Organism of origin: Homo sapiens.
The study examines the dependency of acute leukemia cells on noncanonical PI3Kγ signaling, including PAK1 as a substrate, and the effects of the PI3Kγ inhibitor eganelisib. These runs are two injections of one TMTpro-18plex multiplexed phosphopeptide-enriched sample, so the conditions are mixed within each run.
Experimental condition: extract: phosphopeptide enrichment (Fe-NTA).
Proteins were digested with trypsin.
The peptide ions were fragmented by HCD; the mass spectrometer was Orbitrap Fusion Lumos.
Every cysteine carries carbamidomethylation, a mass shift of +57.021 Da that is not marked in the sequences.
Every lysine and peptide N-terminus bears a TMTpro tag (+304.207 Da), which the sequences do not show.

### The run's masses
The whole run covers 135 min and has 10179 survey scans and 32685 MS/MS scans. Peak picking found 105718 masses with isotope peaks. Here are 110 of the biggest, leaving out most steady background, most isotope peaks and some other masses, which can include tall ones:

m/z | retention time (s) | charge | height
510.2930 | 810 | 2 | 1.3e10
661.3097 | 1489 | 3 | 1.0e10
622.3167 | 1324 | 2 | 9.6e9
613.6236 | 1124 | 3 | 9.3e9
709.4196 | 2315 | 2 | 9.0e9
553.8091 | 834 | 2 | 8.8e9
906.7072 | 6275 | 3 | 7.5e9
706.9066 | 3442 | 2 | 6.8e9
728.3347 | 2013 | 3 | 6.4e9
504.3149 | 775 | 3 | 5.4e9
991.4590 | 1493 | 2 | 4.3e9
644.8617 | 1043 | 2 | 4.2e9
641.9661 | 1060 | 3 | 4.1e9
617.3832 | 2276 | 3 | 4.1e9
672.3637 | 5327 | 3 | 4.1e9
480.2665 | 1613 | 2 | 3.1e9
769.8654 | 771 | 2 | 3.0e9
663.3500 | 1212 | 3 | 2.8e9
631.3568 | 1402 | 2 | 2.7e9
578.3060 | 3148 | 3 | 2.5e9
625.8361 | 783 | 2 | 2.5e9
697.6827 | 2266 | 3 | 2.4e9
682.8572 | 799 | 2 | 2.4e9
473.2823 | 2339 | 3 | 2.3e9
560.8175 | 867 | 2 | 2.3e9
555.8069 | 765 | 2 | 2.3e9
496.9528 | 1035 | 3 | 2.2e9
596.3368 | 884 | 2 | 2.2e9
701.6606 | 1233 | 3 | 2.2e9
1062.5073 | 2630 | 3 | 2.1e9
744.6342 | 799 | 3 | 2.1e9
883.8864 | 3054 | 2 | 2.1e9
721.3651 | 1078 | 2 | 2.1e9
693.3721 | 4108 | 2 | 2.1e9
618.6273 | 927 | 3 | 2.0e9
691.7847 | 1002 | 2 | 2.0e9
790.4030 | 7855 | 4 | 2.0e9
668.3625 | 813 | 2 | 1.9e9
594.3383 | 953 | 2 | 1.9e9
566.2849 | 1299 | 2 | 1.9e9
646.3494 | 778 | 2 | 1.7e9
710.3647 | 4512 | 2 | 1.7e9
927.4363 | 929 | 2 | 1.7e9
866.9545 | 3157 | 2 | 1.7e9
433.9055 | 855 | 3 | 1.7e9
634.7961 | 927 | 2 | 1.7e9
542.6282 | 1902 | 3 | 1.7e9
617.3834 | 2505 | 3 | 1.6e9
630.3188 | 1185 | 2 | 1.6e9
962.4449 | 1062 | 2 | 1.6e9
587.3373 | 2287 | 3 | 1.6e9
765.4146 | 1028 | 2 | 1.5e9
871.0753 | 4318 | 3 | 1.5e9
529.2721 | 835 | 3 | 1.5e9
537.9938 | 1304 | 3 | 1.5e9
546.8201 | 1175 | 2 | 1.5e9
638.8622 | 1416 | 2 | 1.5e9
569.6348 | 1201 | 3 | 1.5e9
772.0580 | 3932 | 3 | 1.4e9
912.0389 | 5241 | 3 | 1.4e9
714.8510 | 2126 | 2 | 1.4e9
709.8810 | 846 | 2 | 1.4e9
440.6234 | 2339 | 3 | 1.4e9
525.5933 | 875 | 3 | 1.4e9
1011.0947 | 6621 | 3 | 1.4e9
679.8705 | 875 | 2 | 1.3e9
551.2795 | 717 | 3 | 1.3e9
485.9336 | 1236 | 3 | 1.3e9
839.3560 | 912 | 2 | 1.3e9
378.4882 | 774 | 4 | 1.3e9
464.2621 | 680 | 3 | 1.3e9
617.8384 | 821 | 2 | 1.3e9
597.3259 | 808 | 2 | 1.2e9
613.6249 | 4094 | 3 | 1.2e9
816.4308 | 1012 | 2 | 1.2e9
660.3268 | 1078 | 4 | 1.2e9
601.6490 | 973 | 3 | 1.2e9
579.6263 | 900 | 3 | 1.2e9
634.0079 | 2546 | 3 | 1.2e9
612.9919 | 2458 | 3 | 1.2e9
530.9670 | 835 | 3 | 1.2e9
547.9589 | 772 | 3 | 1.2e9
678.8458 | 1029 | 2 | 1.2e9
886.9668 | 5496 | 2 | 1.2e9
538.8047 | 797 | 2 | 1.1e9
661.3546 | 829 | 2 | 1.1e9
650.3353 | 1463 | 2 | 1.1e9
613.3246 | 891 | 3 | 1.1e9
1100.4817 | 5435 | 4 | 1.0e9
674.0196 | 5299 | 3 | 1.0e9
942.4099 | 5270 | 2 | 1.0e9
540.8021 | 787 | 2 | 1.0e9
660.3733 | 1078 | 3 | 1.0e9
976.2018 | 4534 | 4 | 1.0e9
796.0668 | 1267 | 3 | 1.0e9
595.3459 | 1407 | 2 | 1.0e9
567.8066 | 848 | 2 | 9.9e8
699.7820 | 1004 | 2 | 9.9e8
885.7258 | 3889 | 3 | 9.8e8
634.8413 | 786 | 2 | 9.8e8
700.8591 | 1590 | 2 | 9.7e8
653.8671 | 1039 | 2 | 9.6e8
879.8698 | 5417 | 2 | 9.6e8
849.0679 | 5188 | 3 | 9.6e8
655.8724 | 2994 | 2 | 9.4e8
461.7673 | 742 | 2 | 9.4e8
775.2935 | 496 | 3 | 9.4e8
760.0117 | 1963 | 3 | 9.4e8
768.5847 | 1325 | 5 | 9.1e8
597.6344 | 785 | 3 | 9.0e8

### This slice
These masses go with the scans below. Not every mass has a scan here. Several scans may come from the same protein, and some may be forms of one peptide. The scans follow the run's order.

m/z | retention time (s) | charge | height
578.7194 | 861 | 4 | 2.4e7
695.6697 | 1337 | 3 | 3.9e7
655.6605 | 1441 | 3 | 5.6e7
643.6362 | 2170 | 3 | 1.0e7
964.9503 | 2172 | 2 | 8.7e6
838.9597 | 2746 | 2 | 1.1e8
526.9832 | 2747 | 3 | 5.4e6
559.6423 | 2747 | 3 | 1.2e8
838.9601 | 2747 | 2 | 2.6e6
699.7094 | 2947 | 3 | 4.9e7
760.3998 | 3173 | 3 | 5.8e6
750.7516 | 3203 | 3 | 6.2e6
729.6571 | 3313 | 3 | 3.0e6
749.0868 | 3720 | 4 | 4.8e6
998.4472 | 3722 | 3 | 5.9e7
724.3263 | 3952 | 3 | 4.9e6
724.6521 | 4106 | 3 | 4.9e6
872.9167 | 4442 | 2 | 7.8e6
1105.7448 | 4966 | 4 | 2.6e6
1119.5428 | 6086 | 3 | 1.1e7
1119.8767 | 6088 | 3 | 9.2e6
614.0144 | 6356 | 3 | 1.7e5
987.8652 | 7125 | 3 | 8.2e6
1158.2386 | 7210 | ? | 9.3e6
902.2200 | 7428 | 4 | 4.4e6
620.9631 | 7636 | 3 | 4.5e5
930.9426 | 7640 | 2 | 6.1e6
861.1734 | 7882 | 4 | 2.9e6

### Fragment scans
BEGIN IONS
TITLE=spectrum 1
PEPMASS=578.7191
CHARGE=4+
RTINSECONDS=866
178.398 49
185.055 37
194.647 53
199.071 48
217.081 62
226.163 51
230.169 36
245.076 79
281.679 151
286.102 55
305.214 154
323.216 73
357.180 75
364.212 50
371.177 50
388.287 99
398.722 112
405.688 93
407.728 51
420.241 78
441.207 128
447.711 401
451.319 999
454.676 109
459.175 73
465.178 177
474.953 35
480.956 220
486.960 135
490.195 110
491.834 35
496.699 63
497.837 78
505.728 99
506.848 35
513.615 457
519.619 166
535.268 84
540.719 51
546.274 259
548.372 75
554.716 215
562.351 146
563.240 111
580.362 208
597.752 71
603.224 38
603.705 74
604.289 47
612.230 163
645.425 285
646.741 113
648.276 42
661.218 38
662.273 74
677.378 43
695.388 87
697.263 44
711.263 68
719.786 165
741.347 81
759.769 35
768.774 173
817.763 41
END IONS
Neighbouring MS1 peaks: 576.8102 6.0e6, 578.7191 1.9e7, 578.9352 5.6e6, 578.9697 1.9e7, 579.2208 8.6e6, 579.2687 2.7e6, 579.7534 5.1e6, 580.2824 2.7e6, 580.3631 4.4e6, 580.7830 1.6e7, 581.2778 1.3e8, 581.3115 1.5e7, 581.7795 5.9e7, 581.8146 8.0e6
Leading candidate: no confident match

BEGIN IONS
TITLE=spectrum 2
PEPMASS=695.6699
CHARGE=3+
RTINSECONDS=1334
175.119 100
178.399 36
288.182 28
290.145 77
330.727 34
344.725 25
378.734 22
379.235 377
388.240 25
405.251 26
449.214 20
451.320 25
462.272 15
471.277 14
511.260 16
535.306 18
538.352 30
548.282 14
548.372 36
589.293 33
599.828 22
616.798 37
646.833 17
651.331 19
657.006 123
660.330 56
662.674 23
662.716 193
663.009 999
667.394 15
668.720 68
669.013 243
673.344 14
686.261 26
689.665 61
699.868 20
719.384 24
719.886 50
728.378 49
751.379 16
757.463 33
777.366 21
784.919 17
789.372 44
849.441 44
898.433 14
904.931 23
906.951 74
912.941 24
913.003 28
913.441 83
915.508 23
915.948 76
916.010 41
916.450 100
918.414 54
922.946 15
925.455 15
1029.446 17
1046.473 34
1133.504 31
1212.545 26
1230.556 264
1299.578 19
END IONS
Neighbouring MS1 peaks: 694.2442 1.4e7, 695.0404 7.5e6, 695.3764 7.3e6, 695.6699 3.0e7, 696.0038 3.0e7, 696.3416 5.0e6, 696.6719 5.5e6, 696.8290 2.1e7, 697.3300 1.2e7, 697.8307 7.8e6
Leading candidate: RNLS[+79.9663]PSQEEAGLEDGV
ID confidence: probable
Protein: Poly(A)-specific ribonuclease PARN (PARN, O95453)
Fragment annotation:
- precursor-H3PO4+++, 663.009
- b4-H3PO4++, 379.235
- y12+, 1230.556
- b14-H3PO4++, 906.951
- precursor-H2O+++, 689.665
- y7+, 660.330
- y9+, 918.414
- b11-H3PO4++, 728.378
- b13-H3PO4++, 849.441
- y8+, 789.372
- y10+, 1046.473
- y6+, 589.293
- b4-H3PO4+, 757.463
- y11+, 1133.504
- b2++, 288.182
- y12-H2O+, 1212.545
- b3++, 344.725
- b8-H3PO4++, 599.828
- b11++, 777.366
- b10-H3PO4++, 699.868
- y13-H3PO4+, 1299.578
- b7-H3PO4++, 535.306
- b12-H3PO4++, 784.919
- y10-NH3+, 1029.446
- b6-H2O++, 511.260
- b6-H3PO4++, 471.277
- b13++, 898.433

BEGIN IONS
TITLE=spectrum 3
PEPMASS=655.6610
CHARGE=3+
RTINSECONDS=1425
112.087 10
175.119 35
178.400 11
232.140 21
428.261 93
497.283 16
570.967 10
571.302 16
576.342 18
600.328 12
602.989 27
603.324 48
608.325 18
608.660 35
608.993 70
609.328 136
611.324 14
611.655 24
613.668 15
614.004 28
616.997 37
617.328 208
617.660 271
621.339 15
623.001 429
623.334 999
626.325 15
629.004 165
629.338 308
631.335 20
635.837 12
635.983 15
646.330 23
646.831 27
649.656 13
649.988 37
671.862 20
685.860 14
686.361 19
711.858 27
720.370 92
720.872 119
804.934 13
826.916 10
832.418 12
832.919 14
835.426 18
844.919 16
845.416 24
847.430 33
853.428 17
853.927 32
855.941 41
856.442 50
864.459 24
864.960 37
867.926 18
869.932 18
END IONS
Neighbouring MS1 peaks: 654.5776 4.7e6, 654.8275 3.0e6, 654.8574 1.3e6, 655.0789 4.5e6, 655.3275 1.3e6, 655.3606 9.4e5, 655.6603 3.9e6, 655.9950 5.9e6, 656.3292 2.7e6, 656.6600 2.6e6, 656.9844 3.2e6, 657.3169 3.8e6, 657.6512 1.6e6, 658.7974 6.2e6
Leading candidate: RDNTFFRES[+79.9663]PVGR
ID confidence: secure
Protein: Periphilin-1 (PPHLN1, Q8NEY8)
Fragment annotation:
- precursor-H3PO4+++, 623.001
- b9-H3PO4++ M+1, 720.872
- y4+, 428.261
- b9-H3PO4++, 720.370
- precursor-NH3+++, 649.988
- y1+, 175.119
- y11-H3PO4++ M+1, 646.831
- y11-H3PO4++, 646.330
- y2+, 232.140
- b8++ M+1, 686.361
- b2+, 576.342
- y5-H3PO4+, 497.283
- y6-H3PO4+, 626.325
- b7++, 621.339
- b8++, 685.860
- precursor-H2O+++, 649.656
- Imm-R-NH3, 112.087

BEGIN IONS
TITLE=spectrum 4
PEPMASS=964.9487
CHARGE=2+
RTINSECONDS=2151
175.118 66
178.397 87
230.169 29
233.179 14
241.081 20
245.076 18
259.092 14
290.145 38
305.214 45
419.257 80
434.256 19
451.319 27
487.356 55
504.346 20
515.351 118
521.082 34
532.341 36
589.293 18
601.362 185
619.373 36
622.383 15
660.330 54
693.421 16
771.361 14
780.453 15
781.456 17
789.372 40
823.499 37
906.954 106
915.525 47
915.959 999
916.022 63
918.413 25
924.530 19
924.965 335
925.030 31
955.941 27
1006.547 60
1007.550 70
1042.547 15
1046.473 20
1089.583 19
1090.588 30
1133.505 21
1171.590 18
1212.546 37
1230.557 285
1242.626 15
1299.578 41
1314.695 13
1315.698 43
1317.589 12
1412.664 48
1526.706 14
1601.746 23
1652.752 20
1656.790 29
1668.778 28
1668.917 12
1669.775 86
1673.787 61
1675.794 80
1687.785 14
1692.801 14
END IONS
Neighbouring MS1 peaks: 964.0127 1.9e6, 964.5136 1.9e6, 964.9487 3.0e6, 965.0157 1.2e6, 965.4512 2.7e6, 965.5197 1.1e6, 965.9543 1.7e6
Compared with scan 2, this peptide measures about 156.11 Da lighter. Shared peaks include scan 2's y6+, y7+, y8+, y9+, y10+, y11+ and y12+.
Leading candidate: NLS[+79.9663]PSQEEAGLEDGV
ID confidence: probable
Alternatives: NLSPS[+79.9663]QEEAGLEDGV (outside chance)
Same sequence; the site is what is uncertain.
Protein: Poly(A)-specific ribonuclease PARN (PARN, O95453)
Fragment annotation, taking the likeliest candidate:
- precursor-H3PO4++, 915.959
- y12+, 1230.557
- b3-H3PO4+, 601.362
- b1+, 419.257
- y7+, 660.330
- y14-H3PO4+, 1412.664
- y13-H3PO4+, 1299.578
- y8+, 789.372
- y12-H2O+, 1212.546
- b2+, 532.341
- b13-H3PO4+, 1656.790
- precursor-H2O++, 955.941
- y9+, 918.413
- y11+, 1133.505
- a2+, 504.346
- y10+, 1046.473
- y6+, 589.293
- b8-H3PO4+, 1171.590
- b7-H3PO4+, 1042.547
- b9-H3PO4+, 1242.626
- y8-H2O+, 771.361

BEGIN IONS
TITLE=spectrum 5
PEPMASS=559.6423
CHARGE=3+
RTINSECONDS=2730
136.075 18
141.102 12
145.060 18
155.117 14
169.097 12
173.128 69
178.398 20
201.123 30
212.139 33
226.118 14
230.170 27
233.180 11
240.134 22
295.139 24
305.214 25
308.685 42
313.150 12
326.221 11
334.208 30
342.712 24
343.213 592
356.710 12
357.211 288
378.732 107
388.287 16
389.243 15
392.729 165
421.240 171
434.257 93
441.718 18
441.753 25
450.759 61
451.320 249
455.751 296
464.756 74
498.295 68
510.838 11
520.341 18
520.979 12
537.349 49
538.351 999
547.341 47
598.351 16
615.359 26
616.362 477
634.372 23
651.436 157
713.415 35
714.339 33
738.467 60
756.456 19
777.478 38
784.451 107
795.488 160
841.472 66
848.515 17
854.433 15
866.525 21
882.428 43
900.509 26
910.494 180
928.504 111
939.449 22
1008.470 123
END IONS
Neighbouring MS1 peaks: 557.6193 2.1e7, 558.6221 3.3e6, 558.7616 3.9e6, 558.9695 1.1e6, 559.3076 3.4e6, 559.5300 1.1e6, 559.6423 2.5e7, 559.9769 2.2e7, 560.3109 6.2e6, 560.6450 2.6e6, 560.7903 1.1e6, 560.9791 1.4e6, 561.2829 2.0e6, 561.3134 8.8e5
Leading candidate: ELS[+79.9663]PAGSISK
ID confidence: secure
Protein: Poly(A)-specific ribonuclease PARN (PARN, O95453)
Fragment annotation:
- y2+, 538.351
- b3-H3PO4+, 616.362
- y1+, 451.320
- y5+, 795.488
- y3+, 651.436
- b7-H2O+, 1008.470
- b7-H3PO4+, 928.504
- b5-H3PO4+, 784.451
- b1+, 434.257
- internal-SI-CO, 173.128
- b6-H3PO4+, 841.472
- y4+, 738.467
- b2+, 547.341
- b5+, 882.428
- y5-H2O+, 777.478
- b4-H3PO4+, 713.415
- b3+, 714.339
- internal-SI, 201.123
- intact tag, 305.214
- b6+, 939.449
- y6+, 866.525
- y2-H2O+, 520.341
- internal-GS, 145.060
- y6-H2O+, 848.515
- a5+, 854.433
- y5-H2O++, 389.243
- internal-PAG, 226.118
- internal-PAGS, 313.150
- internal-PA-CO, 141.102
- internal-PA, 169.097
- y3++, 326.221

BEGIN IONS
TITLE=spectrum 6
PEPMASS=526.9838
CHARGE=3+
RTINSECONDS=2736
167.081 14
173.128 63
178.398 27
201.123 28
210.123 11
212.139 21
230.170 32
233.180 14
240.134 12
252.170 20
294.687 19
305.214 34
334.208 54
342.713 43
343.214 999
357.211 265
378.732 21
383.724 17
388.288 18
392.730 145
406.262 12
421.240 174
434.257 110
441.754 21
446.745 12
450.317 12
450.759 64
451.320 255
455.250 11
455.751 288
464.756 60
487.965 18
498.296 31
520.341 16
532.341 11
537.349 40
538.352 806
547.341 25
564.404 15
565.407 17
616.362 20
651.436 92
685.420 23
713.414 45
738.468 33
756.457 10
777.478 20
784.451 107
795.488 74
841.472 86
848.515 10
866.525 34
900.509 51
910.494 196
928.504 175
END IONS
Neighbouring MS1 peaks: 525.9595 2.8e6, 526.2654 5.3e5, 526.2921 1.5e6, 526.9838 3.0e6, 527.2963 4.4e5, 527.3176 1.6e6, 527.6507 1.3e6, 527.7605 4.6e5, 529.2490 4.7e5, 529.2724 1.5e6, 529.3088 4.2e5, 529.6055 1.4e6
Compared with scan 5, the neutral mass is about 97.98 Da lighter. Shared peaks include scan 5's b1+, b2+, y1+, y2+, y3+, y4+, y5+ and y6+. Shifted by that mass: scan 5's b3+ to 616.362, b5+ to 784.451, b6+ to 841.472.
Leading candidate: ELS[-18.0106]PAGSISK
ID confidence: probable
Protein: Poly(A)-specific ribonuclease PARN (PARN, O95453)
Fragment annotation:
- y2+, 538.352
- y1+, 451.320
- b7-H2O+, 910.494
- b7+, 928.504
- b1+, 434.257
- b5+, 784.451
- y3+, 651.436
- b6+, 841.472
- y5+, 795.488
- internal-SI-CO, 173.128
- a7+, 900.509
- b4+, 713.414
- intact tag, 305.214
- y6+, 866.525
- y4+, 738.468
- internal-SI, 201.123
- b2+, 547.341
- a4+, 685.420
- b3+, 616.362
- y5-H2O+, 777.478
- y2-H2O+, 520.341
- internal-S[-18.0106]P, 167.081
- a1+, 406.262
- y6-H2O+, 848.515
- a5+, 756.457

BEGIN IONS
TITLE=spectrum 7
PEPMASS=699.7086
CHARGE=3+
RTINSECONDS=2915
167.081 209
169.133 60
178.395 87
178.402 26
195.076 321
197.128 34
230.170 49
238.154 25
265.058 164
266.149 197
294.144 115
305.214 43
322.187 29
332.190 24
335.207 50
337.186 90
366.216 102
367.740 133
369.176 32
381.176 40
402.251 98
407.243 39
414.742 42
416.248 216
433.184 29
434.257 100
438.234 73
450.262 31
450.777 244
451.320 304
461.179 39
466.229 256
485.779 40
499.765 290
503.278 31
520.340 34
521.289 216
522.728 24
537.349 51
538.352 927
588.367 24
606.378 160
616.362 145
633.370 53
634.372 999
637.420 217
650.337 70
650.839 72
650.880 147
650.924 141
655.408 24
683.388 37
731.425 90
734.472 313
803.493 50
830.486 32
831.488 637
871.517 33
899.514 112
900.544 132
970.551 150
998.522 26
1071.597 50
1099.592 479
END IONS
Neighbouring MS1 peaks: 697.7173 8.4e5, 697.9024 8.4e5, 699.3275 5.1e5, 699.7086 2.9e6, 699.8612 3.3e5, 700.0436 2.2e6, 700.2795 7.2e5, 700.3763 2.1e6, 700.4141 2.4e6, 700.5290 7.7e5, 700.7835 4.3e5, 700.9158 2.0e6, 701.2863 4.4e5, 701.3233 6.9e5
Leading candidate: ESLPPAAEPS[+79.9663]PVSK
ID confidence: secure
Protein: p21-activated protein kinase-interacting protein 1 (PAK1IP1, Q9NWT1)
Fragment annotation:
- b3+, 634.372
- y2+, 538.352
- b8+, 1099.592
- y4+, 734.472
- y1+, 451.320
- y6++, 499.765
- internal-PPAAE, 466.229
- y6-H3PO4++, 450.777
- y3+, 637.420
- b2+, 521.289
- internal-PPA, 266.149
- internal-PS[+79.9663], 265.058
- a3+, 606.378
- b7+, 970.551
- b3-H2O+, 616.362
- y4++, 367.740
- y6-H3PO4+, 900.544
- b6+, 899.514
- b1+, 434.257
- y5-H3PO4++, 402.251
- b4+, 731.425
- internal-PPAA, 337.186
- internal-PV-CO, 169.133
- a8+, 1071.597
- y5-H3PO4+, 803.493
- intact tag, 305.214
- internal-PS[+79.9663]PV, 461.179
- y11-H3PO4++, 683.388
- y2-H2O+, 520.340
- internal-PV, 197.128
- a6+, 871.517
- internal-PAAE, 369.176
- b2-H2O+, 503.278
- y6+, 998.522

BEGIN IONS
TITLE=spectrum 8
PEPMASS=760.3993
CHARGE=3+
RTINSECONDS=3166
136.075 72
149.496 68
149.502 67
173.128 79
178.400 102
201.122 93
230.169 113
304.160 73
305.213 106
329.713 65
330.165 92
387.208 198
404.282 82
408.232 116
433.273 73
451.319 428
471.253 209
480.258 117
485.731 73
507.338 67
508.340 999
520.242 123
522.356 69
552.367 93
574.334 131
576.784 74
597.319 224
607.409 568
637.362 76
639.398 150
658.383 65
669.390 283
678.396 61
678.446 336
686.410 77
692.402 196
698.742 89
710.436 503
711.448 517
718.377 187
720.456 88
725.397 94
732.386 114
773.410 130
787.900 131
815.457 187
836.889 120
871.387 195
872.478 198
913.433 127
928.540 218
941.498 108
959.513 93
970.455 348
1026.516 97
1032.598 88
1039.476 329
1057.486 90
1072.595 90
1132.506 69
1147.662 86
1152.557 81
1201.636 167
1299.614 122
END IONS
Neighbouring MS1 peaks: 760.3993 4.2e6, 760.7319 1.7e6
Leading candidate: VGS[+79.9663]QDVSLESSQAVGK
ID confidence: secure
Protein: Terminal nucleotidyltransferase 4B (TENT4B, Q8NDF8)
Fragment annotation:
- y2+, 508.340
- y3+, 607.409
- y1+, 451.319
- b6+, 970.455
- y4+, 678.446
- b7-H2O+, 1039.476
- b6-H3PO4+, 872.478
- b5+, 871.387
- b9-H3PO4+, 1201.636
- b5-H3PO4+, 773.410
- b9+, 1299.614
- intact tag, 305.213
- b7-H3PO4+, 959.513
- internal-SL, 201.122
- internal-SLE, 330.165
- b8-H3PO4+, 1072.595
- b7+, 1057.486
- b1+, 404.282
- b8-H2O+, 1152.557
- internal-SL-CO, 173.128
- b4-H3PO4+, 658.383

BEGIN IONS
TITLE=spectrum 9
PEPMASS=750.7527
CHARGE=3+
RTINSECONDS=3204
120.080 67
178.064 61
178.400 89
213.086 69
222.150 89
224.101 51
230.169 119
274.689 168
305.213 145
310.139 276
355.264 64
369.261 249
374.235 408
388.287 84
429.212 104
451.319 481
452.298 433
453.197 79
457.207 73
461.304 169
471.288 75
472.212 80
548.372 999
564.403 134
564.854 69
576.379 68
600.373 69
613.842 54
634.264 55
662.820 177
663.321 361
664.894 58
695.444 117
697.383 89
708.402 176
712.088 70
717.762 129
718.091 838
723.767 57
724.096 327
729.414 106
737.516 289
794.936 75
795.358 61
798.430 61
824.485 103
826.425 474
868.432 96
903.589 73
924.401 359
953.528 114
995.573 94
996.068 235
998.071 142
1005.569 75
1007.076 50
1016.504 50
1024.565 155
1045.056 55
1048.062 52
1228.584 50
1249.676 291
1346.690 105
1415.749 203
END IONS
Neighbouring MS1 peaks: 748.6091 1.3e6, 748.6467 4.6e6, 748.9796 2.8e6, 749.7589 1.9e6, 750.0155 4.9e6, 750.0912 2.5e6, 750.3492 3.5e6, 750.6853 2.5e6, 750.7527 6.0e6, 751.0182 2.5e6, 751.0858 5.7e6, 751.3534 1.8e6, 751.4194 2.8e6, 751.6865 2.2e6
Leading candidate: KPS[+79.9663]PQAEEMLK
ID confidence: secure
Protein: MAD2L1-binding protein (MAD2L1BP, Q15013)
Fragment annotation:
- precursor-H3PO4+++, 718.091
- y1+, 451.319
- b3-H3PO4++, 452.298
- y8+, 1249.676
- b1+, 737.516
- b1++, 369.261
- y10-H3PO4+, 1415.749
- y6+, 1024.565
- intact tag, 305.213
- y2+, 564.403
- y3+, 695.444
- y5+, 953.528
- b8-H3PO4++, 729.414
- y4+, 824.485
- b9-H3PO4++, 794.936
- b3-H3PO4+, 903.589
- b5-H3PO4++, 564.854
- b6-H3PO4++, 600.373
- b7-H3PO4++, 664.894
- b5++, 613.842

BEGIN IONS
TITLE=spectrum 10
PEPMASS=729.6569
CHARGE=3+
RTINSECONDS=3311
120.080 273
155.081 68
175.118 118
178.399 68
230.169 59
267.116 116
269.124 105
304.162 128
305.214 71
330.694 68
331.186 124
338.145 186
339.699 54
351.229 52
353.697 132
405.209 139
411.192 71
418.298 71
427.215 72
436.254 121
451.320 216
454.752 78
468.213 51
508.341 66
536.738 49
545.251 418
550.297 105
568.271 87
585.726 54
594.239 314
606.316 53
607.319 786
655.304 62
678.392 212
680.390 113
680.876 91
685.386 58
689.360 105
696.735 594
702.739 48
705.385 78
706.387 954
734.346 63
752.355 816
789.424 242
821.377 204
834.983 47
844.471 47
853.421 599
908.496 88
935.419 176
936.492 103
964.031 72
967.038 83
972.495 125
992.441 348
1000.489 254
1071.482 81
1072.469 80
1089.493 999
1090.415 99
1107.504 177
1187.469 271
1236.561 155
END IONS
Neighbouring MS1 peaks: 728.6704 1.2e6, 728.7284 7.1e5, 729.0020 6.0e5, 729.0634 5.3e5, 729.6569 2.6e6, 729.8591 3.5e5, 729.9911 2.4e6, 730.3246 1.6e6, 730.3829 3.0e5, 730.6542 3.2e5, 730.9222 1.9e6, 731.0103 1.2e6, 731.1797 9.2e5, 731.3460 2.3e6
Leading candidate: MNGVM[+15.9949]FPGNS[+79.9663]PSYTER
ID confidence: secure
Protein: Serine/threonine-protein phosphatase 4 regulatory subunit 2 (PPP4R2, Q9NY27)
Fragment annotation:
- y10-H3PO4+, 1089.493
- b4+, 706.387
- y6+, 752.355
- b3+, 607.319
- b5+, 853.421
- y10-H3PO4++, 545.251
- y9-H3PO4+, 992.441
- y10++, 594.239
- Imm-F, 120.080
- y10+, 1187.469
- b6+, 1000.489
- b5-CH4SO+, 789.424
- a4+, 678.392
- y7-H3PO4+, 821.377
- y8-H3PO4+, 935.419
- y11-H3PO4+, 1236.561
- y3+, 405.209
- y2+, 304.162
- a6+, 972.495
- b1+, 436.254
- y1+, 175.118
- b2+, 550.297
- internal-PGN, 269.124
- b4-NH3+, 689.360
- b6-CH4SO+, 936.492
- y9+, 1090.415
- y4+, 568.271
- y7-H3PO4++, 411.192
- intact tag, 305.214
- internal-PG, 155.081
- y6-H2O+, 734.346
- y5+, 655.304
- y10-NH3++, 585.726
- y8-H3PO4++, 468.213

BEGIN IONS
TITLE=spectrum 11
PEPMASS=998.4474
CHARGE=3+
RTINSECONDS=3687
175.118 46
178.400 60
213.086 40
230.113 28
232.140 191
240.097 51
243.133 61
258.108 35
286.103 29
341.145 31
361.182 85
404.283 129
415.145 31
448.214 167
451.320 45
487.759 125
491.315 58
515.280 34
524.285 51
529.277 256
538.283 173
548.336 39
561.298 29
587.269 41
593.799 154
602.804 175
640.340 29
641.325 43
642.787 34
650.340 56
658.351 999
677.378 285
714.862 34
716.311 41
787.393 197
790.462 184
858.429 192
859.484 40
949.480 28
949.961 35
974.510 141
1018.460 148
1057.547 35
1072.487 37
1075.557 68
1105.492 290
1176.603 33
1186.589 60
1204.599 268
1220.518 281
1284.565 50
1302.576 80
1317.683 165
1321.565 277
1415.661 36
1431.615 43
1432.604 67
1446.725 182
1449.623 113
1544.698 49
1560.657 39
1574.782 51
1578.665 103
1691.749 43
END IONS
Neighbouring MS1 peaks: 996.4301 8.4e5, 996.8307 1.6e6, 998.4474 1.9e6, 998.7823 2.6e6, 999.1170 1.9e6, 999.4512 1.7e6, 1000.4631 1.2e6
Leading candidate: VSGEIS[+79.9663]DTELEQTDSCAEPLSEGR
ID confidence: secure
Protein: Poly(A)-specific ribonuclease PARN (PARN, O95453)
Fragment annotation:
- y6+, 658.351
- y10+, 1105.492
- b4+, 677.378
- y11+, 1220.518
- y12+, 1321.565
- b9-H3PO4+, 1204.599
- y7+, 787.393
- y8+, 858.429
- y2+, 232.140
- b5+, 790.462
- b11-H3PO4+, 1446.725
- y4+, 448.214
- b10-H3PO4+, 1317.683
- y9+, 1018.460
- b7-H3PO4+, 974.510
- b1+, 404.283
- y13+, 1449.623
- y14+, 1578.665
- y3+, 361.182
- b9+, 1302.576
- b8-H3PO4+, 1075.557
- y13-NH3+, 1432.604
- internal-EI, 243.133
- b2+, 491.315
- internal-EQ-H2O, 240.097
- b12-H3PO4+, 1574.782
- b9-H2O+, 1284.565
- b11+, 1544.698
- y1+, 175.118
- y13-H2O+, 1431.615
- y6-NH3+, 641.325
- y15+, 1691.749
- y13-H2O++, 716.311
- b6-H3PO4+, 859.484
- y14-H2O+, 1560.657
- b3+, 548.336
- b7+, 1072.487
- b10+, 1415.661
- internal-EQ, 258.108
- y6-H2O+, 640.340
- y5+, 561.298
- internal-QT, 230.113

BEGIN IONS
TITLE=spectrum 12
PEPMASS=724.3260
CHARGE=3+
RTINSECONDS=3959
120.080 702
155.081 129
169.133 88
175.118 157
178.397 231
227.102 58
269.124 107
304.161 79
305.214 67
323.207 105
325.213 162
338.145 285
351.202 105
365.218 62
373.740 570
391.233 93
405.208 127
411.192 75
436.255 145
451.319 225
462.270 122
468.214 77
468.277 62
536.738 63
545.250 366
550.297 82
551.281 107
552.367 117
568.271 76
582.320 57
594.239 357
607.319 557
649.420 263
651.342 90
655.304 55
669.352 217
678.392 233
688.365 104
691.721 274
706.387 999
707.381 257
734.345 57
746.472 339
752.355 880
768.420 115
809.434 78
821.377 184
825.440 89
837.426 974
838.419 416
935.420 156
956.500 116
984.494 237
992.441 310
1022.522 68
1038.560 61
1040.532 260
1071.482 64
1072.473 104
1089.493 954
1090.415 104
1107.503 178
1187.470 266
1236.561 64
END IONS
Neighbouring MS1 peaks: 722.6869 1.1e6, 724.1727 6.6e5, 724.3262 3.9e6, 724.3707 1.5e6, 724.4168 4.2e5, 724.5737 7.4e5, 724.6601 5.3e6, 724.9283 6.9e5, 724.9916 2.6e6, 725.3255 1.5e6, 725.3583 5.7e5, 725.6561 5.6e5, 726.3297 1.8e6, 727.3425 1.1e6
Relative to scan 10, the neutral mass is about 15.99 Da lighter. Recurring here: that scan's y2+, y3+, y4+, y5+, y6+, y9+, y10+ and y10++. Shifted by that mass: that scan's b5+ to 837.426, b6+ to 984.494.
Leading candidate: MNGVMFPGNS[+79.9663]PSYTER
ID confidence: secure
Protein: Serine/threonine-protein phosphatase 4 regulatory subunit 2 (PPP4R2, Q9NY27)
Fragment annotation:
- b4+, 706.387
- b5+, 837.426
- y10-H3PO4+, 1089.493
- y6+, 752.355
- Imm-F, 120.080
- b3+, 607.319
- y10-H3PO4++, 545.250
- y10++, 594.239
- y9-H3PO4+, 992.441
- y10+, 1187.470
- b6+, 984.494
- a4+, 678.392
- y7-H3PO4+, 821.377
- y1+, 175.118
- y8-H3PO4+, 935.420
- b1+, 436.255
- internal-PG, 155.081
- y3+, 405.208
- a6+, 956.500
- internal-PGN, 269.124
- y9+, 1090.415
- b2+, 550.297
- y2+, 304.161
- a5+, 809.434
- y8-H3PO4++, 468.214
- y4+, 568.271
- y7-H3PO4++, 411.192
- intact tag, 305.214
- y11-H3PO4+, 1236.561
- y6-H2O+, 734.345
- y5+, 655.304

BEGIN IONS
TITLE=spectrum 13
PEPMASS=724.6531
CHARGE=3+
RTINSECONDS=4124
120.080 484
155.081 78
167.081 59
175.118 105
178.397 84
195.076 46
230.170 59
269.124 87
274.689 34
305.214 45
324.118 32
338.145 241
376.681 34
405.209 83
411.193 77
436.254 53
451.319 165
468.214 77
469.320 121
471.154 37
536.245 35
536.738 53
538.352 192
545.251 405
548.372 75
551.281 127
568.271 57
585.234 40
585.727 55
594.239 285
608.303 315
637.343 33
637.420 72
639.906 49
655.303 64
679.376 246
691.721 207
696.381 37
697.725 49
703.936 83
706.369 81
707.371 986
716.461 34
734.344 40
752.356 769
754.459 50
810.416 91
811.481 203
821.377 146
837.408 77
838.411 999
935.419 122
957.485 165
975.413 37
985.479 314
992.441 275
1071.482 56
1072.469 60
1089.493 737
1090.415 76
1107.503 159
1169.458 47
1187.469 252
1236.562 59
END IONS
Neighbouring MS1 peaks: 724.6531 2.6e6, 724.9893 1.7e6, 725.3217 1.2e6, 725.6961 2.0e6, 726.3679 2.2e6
Compared with scan 12, this peptide measures about 0.98 Da heavier. The peaks in common include scan 12's y1+, y3+, y4+, y5+, y6+, y9+, y10+ and y10++. Moved by the same mass: scan 12's b2+ to 551.281, b3+ to 608.303, b4+ to 707.371, b5+ to 838.411, b6+ to 985.479.
Leading candidate: MN[+0.9840]GVMFPGNS[+79.9663]PSYTER
ID confidence: probable
Protein: Serine/threonine-protein phosphatase 4 regulatory subunit 2 (PPP4R2, Q9NY27)
Fragment annotation:
- b5+, 838.411
- b4+, 707.371
- y6+, 752.356
- y10-H3PO4+, 1089.493
- Imm-F, 120.080
- y10-H3PO4++, 545.251
- b3+, 608.303
- b6+, 985.479
- y10++, 594.239
- y9-H3PO4+, 992.441
- y10+, 1187.469
- a4+, 679.376
- a6+, 957.485
- b5-NH3+, 821.377
- b2+, 551.281
- y8-H3PO4+, 935.419
- y1+, 175.118
- a5+, 810.416
- internal-PGN, 269.124
- y3+, 405.209
- internal-PG, 155.081
- y7-H3PO4++, 411.193
- y8-H3PO4++, 468.214
- y9+, 1090.415
- y5+, 655.303
- b9-NH3+, 1236.562
- y4+, 568.271
- y10-NH3++, 585.727
- b1+, 436.254
- y10-H2O+, 1169.458
- intact tag, 305.214
- y6-H2O+, 734.344
- y10-H2O++, 585.234
- y6++, 376.681

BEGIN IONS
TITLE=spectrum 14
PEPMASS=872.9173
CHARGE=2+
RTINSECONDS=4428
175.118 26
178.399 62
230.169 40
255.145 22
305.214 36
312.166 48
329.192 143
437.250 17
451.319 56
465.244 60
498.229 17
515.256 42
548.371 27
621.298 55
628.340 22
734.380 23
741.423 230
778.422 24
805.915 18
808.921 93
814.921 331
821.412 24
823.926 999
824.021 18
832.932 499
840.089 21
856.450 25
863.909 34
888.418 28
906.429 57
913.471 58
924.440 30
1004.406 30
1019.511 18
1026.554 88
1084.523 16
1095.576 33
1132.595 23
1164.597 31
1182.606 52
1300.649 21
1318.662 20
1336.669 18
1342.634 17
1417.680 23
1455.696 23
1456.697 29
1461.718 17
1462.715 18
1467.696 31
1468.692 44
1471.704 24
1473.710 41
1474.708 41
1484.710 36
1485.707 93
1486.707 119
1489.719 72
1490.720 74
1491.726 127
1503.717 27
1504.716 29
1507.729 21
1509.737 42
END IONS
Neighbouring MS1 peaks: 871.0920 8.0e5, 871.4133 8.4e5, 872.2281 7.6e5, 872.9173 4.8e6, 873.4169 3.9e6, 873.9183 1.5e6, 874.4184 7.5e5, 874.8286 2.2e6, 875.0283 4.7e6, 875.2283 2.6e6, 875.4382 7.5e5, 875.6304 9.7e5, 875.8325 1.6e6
Leading candidate: CSS[+79.9663]LGDLLGEGPR
ID confidence: favoured
Alternatives: CS[+79.9663]SLGDLLGEGPR (outside chance)
Same sequence; the site is what is uncertain.
Protein: Pleckstrin homology domain-containing family O member 2 (PLEKHO2, Q8TD55)
Fragment annotation, taking the likeliest candidate:
- precursor-H3PO4++, 823.926
- y7+, 741.423
- y3+, 329.192
- y10+, 1026.554
- b1+, 465.244
- y9+, 913.471
- b6-H3PO4+, 906.429
- b3-H3PO4+, 621.298
- y12-H3PO4+, 1182.606
- y3-NH3+, 312.166
- y5+, 515.256
- intact tag, 305.214
- precursor-H2O++, 863.909
- y11-H3PO4+, 1095.576
- b6+, 1004.406
- y1+, 175.118
- y8+, 856.450
- b4-H3PO4+, 734.380
- b8-H3PO4+, 1132.595
- y2-NH3+, 255.145
- y6+, 628.340
- b10-H3PO4+, 1318.662
- b7-H3PO4+, 1019.511
- y5-NH3+, 498.229
- a1+, 437.250

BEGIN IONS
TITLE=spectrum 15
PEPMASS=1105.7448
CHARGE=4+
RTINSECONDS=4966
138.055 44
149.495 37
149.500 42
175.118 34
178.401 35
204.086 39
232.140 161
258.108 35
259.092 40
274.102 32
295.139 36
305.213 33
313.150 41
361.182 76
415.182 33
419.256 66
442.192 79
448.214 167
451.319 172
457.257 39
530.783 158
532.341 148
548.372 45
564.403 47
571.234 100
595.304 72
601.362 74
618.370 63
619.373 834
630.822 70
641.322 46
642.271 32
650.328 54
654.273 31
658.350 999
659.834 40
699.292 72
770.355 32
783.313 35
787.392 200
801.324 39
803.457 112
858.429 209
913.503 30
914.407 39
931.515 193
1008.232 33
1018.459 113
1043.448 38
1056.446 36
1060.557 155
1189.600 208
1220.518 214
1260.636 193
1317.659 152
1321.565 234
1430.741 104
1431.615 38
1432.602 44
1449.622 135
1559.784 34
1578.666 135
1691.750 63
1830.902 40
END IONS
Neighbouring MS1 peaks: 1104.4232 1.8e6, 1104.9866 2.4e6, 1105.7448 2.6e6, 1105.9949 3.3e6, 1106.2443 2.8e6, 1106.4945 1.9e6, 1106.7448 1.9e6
Leading candidate: NLSPSQEEAGLEDGVSGEIS[+79.9663]DTELEQTDSCAEPLSEGR
ID confidence: uncertain
Alternatives: NLSPSQEEAGLEDGVS[+79.9663]GEISDTELEQTDSCAEPLSEGR (outside chance); NLSPSQEEAGLEDGVSGEISDT[+79.9663]ELEQTDSCAEPLSEGR (outside chance)
Same sequence; the site is what is uncertain.
Protein: Poly(A)-specific ribonuclease PARN (PARN, O95453)
Fragment annotation, taking the likeliest candidate:
- y6+, 658.350
- b3+, 619.373
- y12+, 1321.565
- y11+, 1220.518
- y8+, 858.429
- b8+, 1189.600
- y7+, 787.392
- b9+, 1260.636
- b6+, 931.515
- y4+, 448.214
- y2+, 232.140
- b7+, 1060.557
- b10+, 1317.659
- b2+, 532.341
- y14+, 1578.666
- y13+, 1449.622
- y9+, 1018.459
- b5+, 803.457
- b11+, 1430.741
- internal-PSQEE, 571.234
- internal-PSQE, 442.192
- y3+, 361.182
- b3-H2O+, 601.362
- b1+, 419.256
- y15+, 1691.750
- y6-NH3+, 641.322
- y13-NH3+, 1432.602
- internal-PSQ, 313.150
- internal-EE, 259.092
- b15+, 1830.902
- y13-H2O+, 1431.615
- internal-PSQ-H2O, 295.139
- internal-QE, 258.108
- b12+, 1559.784
- y1+, 175.118
- internal-GLED, 415.182
- intact tag, 305.213
- internal-SGE, 274.102
- internal-PSQEEA, 642.271
- b6-H2O+, 913.503

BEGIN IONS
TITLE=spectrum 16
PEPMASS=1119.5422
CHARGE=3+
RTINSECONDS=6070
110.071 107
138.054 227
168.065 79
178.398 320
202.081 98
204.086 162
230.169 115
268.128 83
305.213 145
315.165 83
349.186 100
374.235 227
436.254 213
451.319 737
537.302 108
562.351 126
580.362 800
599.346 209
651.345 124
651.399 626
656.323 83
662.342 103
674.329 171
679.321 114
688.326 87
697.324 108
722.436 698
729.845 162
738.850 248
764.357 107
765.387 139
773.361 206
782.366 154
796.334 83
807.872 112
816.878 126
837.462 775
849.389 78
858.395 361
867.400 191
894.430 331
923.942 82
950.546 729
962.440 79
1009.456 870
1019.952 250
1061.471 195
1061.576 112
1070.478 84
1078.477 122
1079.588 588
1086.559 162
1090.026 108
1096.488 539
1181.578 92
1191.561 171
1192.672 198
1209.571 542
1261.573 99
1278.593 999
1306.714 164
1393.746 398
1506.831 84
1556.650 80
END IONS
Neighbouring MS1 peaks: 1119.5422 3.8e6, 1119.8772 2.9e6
Leading candidate: MTNNEDSLS[+79.9663]PTSSTLSNLELDAAEK with an M+1 precursor
ID confidence: probable
Alternatives: MTNNEDSLSPT[+79.9663]SSTLSNLELDAAEK with an M+1 precursor (outside chance)
Same sequence; the site is what is uncertain.
Protein: Myocardin-related transcription factor B (MRTFB, Q9ULH7)
Fragment annotation, taking the likeliest candidate:
- b9-H3PO4+, 1278.593
- b6+, 1009.456
- y2+, 580.362
- y5+, 837.462
- y1+, 451.319
- y6+, 950.546
- y4+, 722.436
- y3+, 651.399
- y7+, 1079.588
- b8+, 1209.571
- b7+, 1096.488
- y10+, 1393.746
- b5+, 894.430
- b1+, 436.254
- y8+, 1192.672
- b8-H2O+, 1191.561
- y9+, 1306.714
- intact tag, 305.213
- b4+, 765.387
- y2-H2O+, 562.351
- b3+, 651.345
- b7-H2O+, 1078.477
- y7-H2O+, 1061.576
- b2+, 537.302
- internal-SN, 202.081
- a8+, 1181.578
- y11+, 1506.831
- internal-LSN, 315.165
- b11-H2O+, 1556.650

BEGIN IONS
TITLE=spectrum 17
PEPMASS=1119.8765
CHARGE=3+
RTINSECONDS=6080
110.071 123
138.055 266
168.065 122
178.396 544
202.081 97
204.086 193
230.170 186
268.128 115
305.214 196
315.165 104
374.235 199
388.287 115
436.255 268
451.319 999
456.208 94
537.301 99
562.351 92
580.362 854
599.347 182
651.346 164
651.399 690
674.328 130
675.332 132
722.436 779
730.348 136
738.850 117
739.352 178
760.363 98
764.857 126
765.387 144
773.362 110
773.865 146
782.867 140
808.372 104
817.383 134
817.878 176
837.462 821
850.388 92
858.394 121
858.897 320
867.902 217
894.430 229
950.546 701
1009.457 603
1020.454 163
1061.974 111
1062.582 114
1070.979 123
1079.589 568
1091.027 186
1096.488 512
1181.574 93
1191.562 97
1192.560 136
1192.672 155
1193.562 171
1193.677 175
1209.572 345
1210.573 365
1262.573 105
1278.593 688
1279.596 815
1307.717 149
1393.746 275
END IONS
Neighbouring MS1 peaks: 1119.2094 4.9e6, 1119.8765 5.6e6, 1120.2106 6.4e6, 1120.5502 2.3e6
Leading candidate: MTNNEDSLS[+79.9663]PTSSTLSNLELDAAEK with an M+2 precursor
ID confidence: probable
Protein: Myocardin-related transcription factor B (MRTFB, Q9ULH7)
Fragment annotation:
- y1+, 451.319
- y2+, 580.362
- y5+, 837.462
- b9-H3PO4+ M+1, 1279.596
- y4+, 722.436
- y6+, 950.546
- y3+, 651.399
- b9-H3PO4+, 1278.593
- b6+, 1009.457
- y7+, 1079.589
- b7+, 1096.488
- b8+ M+1, 1210.573
- b8+, 1209.572
- y10+, 1393.746
- b1+, 436.255
- b5+, 894.430
- intact tag, 305.214
- y8+ M+1, 1193.677
- b8-H2O+ M+2, 1193.562
- b3+, 651.346
- y8+, 1192.672
- b4+, 765.387
- b8-H2O+ M+1, 1192.560
- internal-LSN, 315.165
- b2+, 537.301
- internal-SN, 202.081
- b8-H2O+, 1191.562
- a8+, 1181.574
- y2-H2O+, 562.351

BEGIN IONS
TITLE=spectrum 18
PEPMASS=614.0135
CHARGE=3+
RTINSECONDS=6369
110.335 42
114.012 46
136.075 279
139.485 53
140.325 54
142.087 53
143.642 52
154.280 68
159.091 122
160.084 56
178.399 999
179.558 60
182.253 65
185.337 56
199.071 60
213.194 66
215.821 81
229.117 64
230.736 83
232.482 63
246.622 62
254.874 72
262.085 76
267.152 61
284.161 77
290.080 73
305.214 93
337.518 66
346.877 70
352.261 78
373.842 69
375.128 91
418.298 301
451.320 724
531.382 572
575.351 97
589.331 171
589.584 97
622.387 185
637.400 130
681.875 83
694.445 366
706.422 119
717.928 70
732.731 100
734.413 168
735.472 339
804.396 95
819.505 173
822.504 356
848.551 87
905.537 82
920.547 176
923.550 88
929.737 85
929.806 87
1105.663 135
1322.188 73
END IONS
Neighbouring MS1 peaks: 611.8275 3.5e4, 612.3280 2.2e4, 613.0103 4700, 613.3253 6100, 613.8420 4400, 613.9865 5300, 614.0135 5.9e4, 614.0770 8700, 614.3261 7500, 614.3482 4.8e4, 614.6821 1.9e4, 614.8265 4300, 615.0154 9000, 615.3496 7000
Leading candidate: LIYQTLS[+79.9663]WK
ID confidence: secure
Protein: Poly(A)-specific ribonuclease PARN (PARN, O95453)
Fragment annotation:
- y1+, 451.320
- b2+, 531.382
- b3+, 694.445
- b4+, 822.504
- b1+, 418.298
- Imm-Y, 136.075
- y5-H3PO4+, 920.547
- y4-H3PO4+, 819.505
- b7-H3PO4+, 1105.663
- y2+, 637.400
- Imm-W, 159.091
- y3-H3PO4+, 706.422
- y3+, 804.396
- intact tag, 305.214
- b5+, 923.550
- b5-H2O+, 905.537

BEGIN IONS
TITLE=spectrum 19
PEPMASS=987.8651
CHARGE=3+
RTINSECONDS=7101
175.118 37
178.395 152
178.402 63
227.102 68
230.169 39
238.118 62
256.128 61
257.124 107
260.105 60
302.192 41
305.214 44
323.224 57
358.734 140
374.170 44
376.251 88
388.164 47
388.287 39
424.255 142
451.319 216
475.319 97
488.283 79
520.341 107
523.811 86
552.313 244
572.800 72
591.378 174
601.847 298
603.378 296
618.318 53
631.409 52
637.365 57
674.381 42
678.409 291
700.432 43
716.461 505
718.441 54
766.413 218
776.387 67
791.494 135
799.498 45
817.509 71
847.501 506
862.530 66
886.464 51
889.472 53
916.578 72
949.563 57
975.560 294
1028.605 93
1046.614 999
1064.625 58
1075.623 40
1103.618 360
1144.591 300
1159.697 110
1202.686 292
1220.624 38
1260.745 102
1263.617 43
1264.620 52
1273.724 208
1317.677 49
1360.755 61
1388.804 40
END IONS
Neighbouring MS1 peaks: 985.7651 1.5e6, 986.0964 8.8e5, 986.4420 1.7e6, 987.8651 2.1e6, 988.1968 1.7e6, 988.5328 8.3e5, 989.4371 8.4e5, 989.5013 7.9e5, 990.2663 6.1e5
Leading candidate: unknown

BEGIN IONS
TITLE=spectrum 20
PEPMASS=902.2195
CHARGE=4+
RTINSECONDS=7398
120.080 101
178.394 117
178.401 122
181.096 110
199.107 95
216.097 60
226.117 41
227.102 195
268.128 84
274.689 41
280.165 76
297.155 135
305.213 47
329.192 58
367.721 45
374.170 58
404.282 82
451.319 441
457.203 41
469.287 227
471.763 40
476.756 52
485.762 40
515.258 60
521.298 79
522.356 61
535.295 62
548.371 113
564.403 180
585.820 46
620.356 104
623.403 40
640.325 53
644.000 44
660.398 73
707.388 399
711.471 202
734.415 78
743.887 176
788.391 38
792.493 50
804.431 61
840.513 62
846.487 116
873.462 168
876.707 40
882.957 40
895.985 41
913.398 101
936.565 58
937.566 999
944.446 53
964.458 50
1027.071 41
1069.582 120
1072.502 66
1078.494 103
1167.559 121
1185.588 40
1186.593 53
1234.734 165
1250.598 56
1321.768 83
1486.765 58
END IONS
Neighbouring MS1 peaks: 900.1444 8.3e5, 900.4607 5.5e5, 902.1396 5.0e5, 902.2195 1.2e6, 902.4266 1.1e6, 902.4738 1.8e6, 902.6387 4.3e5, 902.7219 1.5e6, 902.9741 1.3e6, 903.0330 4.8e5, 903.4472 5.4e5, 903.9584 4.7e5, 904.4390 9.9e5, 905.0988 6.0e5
Leading candidate: VSESPS[+79.9663]PVTTNTPAQFASVSPTVPEFLK
ID confidence: secure
Protein: Myocardin-related transcription factor B (MRTFB, Q9ULH7)
Fragment annotation:
- y5+, 937.566
- y1+, 451.319
- b4+, 707.388
- y5++, 469.287
- y3+, 711.471
- internal-PE, 227.102
- y2+, 564.403
- b6-H3PO4+, 873.462
- y8+, 1234.734
- internal-PAQ, 297.155
- b8+, 1167.559
- b8-H3PO4+, 1069.582
- internal-TP-H2O, 181.096
- b3+, 620.356
- Imm-F, 120.080
- internal-TP, 199.107
- y9+, 1321.768
- b1+, 404.282
- y4+, 840.513
- internal-PAQFA, 515.258
- internal-TN, 216.097
- internal-PEF, 374.170
- b12-H3PO4+, 1486.765
- b9-H2O+, 1250.598
- intact tag, 305.213

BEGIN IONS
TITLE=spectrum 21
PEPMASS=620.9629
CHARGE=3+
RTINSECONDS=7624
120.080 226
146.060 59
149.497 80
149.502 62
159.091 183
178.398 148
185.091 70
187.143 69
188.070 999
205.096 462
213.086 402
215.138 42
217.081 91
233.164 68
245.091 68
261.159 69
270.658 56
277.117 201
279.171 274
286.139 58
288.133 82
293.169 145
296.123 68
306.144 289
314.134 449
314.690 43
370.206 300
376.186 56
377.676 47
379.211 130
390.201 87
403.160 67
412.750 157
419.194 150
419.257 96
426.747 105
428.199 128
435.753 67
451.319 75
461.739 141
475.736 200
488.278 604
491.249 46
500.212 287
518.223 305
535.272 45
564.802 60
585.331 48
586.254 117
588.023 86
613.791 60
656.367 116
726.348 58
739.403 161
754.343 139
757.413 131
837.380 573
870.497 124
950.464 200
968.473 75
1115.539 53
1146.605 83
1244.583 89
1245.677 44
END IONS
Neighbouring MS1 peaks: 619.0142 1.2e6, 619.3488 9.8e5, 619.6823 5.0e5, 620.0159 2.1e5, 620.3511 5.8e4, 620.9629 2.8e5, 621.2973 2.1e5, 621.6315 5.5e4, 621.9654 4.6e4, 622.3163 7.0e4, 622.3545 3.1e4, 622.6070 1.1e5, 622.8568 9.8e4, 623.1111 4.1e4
Leading candidate: NS[+79.9663]PATLFEVPDTW
ID confidence: secure
Protein: Poly(A)-specific ribonuclease PARN (PARN, O95453)
Fragment annotation:
- b2-H3PO4+, 488.278
- b5-H2O+, 837.380
- y1+, 205.096
- internal-PDT, 314.134
- internal-PD, 213.086
- y4+, 518.223
- y2+, 306.144
- y4-H2O+, 500.212
- Imm-F, 120.080
- internal-FE, 277.117
- b6-H2O+, 950.464
- Imm-W, 159.091
- b4+, 754.343
- b5-H3PO4+, 757.413
- b6-H3PO4+, 870.497
- b2+, 586.254
- b4-H3PO4+, 656.367
- b1+, 419.257
- internal-DT, 217.081
- b8+, 1244.583
- internal-LFE, 390.201
- b8-H3PO4+, 1146.605
- y2-H2O+, 288.133
- b6+, 968.473
- internal-PD-CO, 185.091
- internal-LF, 261.159
- internal-TL-CO, 187.143
- internal-LF-CO, 233.164
- internal-PDT-H2O, 296.123
- y3-H2O+, 403.160
- a4+, 726.348
- internal-FEV, 376.186
- b7+, 1115.539
- b3-H3PO4+, 585.331
- internal-TLFE, 491.249
- b9-H3PO4+, 1245.677
- internal-TL, 215.138

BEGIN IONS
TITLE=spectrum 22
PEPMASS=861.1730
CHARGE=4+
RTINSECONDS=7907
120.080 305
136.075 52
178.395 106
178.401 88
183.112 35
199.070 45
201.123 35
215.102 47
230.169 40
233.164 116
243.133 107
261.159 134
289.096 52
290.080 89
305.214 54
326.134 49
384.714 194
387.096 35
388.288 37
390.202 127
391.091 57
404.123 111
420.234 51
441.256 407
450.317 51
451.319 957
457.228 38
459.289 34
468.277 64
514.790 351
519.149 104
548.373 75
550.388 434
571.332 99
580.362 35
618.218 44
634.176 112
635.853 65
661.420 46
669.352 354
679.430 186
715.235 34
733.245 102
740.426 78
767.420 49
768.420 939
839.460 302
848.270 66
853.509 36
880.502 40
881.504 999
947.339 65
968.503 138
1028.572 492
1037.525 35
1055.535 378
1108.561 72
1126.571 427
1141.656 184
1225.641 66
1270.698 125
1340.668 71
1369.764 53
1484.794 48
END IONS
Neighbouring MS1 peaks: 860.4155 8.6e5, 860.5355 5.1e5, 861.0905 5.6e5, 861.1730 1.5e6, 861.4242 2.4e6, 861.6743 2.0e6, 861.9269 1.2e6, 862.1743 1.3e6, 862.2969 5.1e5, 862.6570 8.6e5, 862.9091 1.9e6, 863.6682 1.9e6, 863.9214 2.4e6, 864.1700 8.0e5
Leading candidate: YSNVIFLEVDVDDCQDVASECEVK
ID confidence: secure
Protein: Thioredoxin (TXN, P10599)
Fragment annotation:
- b5+, 881.504
- y1+, 451.319
- b4+, 768.420
- b6+, 1028.572
- y2+, 550.388
- y7+, 1126.571
- y6+, 1055.535
- b3+, 669.352
- Imm-F, 120.080
- y4+, 839.460
- y3+, 679.430
- b7+, 1141.656
- y5+, 968.503
- internal-IF, 261.159
- internal-FLE, 390.202
- b8+, 1270.698
- internal-IF-CO, 233.164
- internal-DCQ, 404.123
- internal-LE, 243.133
- internal-DDCQ, 519.149
- internal-EC, 290.080
- a4+, 740.426
- y7-H2O+, 1108.561
- y9+, 1340.668
- y8+, 1225.641
- b1+, 468.277
- internal-DDC, 391.091
- intact tag, 305.214
- b9+, 1369.764
- internal-CQ, 289.096
- Imm-Y, 136.075
- y4++, 420.234
- b10+, 1484.794
- internal-VD, 215.102
- y3-H2O+, 661.420
- internal-LEVD, 457.228
- a5+, 853.509
- y6-H2O+, 1037.525

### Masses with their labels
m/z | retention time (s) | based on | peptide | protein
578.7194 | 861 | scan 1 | unknown | -
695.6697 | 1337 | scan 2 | RNLS[+79.9663]PSQEEAGLEDGV | PARN
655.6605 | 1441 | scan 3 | RDNTFFRES[+79.9663]PVGR | PPHLN1
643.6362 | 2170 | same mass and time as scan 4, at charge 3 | NLS[+79.9663]PSQEEAGLEDGV (site uncertain) | PARN
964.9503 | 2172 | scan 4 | NLS[+79.9663]PSQEEAGLEDGV (site uncertain) | PARN
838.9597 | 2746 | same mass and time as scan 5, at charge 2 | ELS[+79.9663]PAGSISK | PARN
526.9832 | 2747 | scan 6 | ELS[-18.0106]PAGSISK | PARN
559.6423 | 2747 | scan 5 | ELS[+79.9663]PAGSISK | PARN
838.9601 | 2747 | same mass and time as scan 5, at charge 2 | ELS[+79.9663]PAGSISK | PARN
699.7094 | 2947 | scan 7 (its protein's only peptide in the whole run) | ESLPPAAEPS[+79.9663]PVSK | PAK1IP1 (rests on one peptide)
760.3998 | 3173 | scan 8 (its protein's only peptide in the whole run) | VGS[+79.9663]QDVSLESSQAVGK | TENT4B (rests on one peptide)
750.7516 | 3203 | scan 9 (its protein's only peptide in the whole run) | KPS[+79.9663]PQAEEMLK | MAD2L1BP (rests on one peptide)
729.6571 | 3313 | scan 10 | MNGVM[+15.9949]FPGNS[+79.9663]PSYTER | PPP4R2
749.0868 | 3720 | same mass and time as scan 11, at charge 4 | VSGEIS[+79.9663]DTELEQTDSCAEPLSEGR | PARN
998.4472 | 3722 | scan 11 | VSGEIS[+79.9663]DTELEQTDSCAEPLSEGR | PARN
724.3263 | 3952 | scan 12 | MNGVMFPGNS[+79.9663]PSYTER | PPP4R2
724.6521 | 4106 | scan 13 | MN[+0.9840]GVMFPGNS[+79.9663]PSYTER | PPP4R2
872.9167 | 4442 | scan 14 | CSS[+79.9663]LGDLLGEGPR (site uncertain) | PLEKHO2
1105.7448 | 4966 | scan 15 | NLSPSQEEAGLEDGVSGEIS[+79.9663]DTELEQTDSCAEPLSEGR (site uncertain) | PARN
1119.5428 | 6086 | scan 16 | MTNNEDSLS[+79.9663]PTSSTLSNLELDAAEK with an M+1 precursor (site uncertain) | MRTFB
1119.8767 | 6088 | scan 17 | MTNNEDSLS[+79.9663]PTSSTLSNLELDAAEK with an M+2 precursor | MRTFB
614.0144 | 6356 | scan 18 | LIYQTLS[+79.9663]WK | PARN
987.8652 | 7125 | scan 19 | unknown | -
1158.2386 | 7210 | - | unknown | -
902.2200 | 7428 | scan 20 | VSESPS[+79.9663]PVTTNTPAQFASVSPTVPEFLK | MRTFB
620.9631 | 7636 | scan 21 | NS[+79.9663]PATLFEVPDTW | PARN
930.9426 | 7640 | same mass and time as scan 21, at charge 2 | NS[+79.9663]PATLFEVPDTW | PARN
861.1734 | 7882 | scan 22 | YSNVIFLEVDVDDCQDVASECEVK | TXN

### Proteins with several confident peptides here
- Scans 2, 4, 5, 6, 11, 15, 18 and 21: 7 peptides of Poly(A)-specific ribonuclease PARN (PARN, O95453). These scans cover residues 212-220, 567-605 and 617-639 of its 639 residues.
- Scans 16, 17 and 20: 2 peptides of Myocardin-related transcription factor B (MRTFB, Q9ULH7). These scans cover residues 206-233 and 535-559 of its 1088 residues.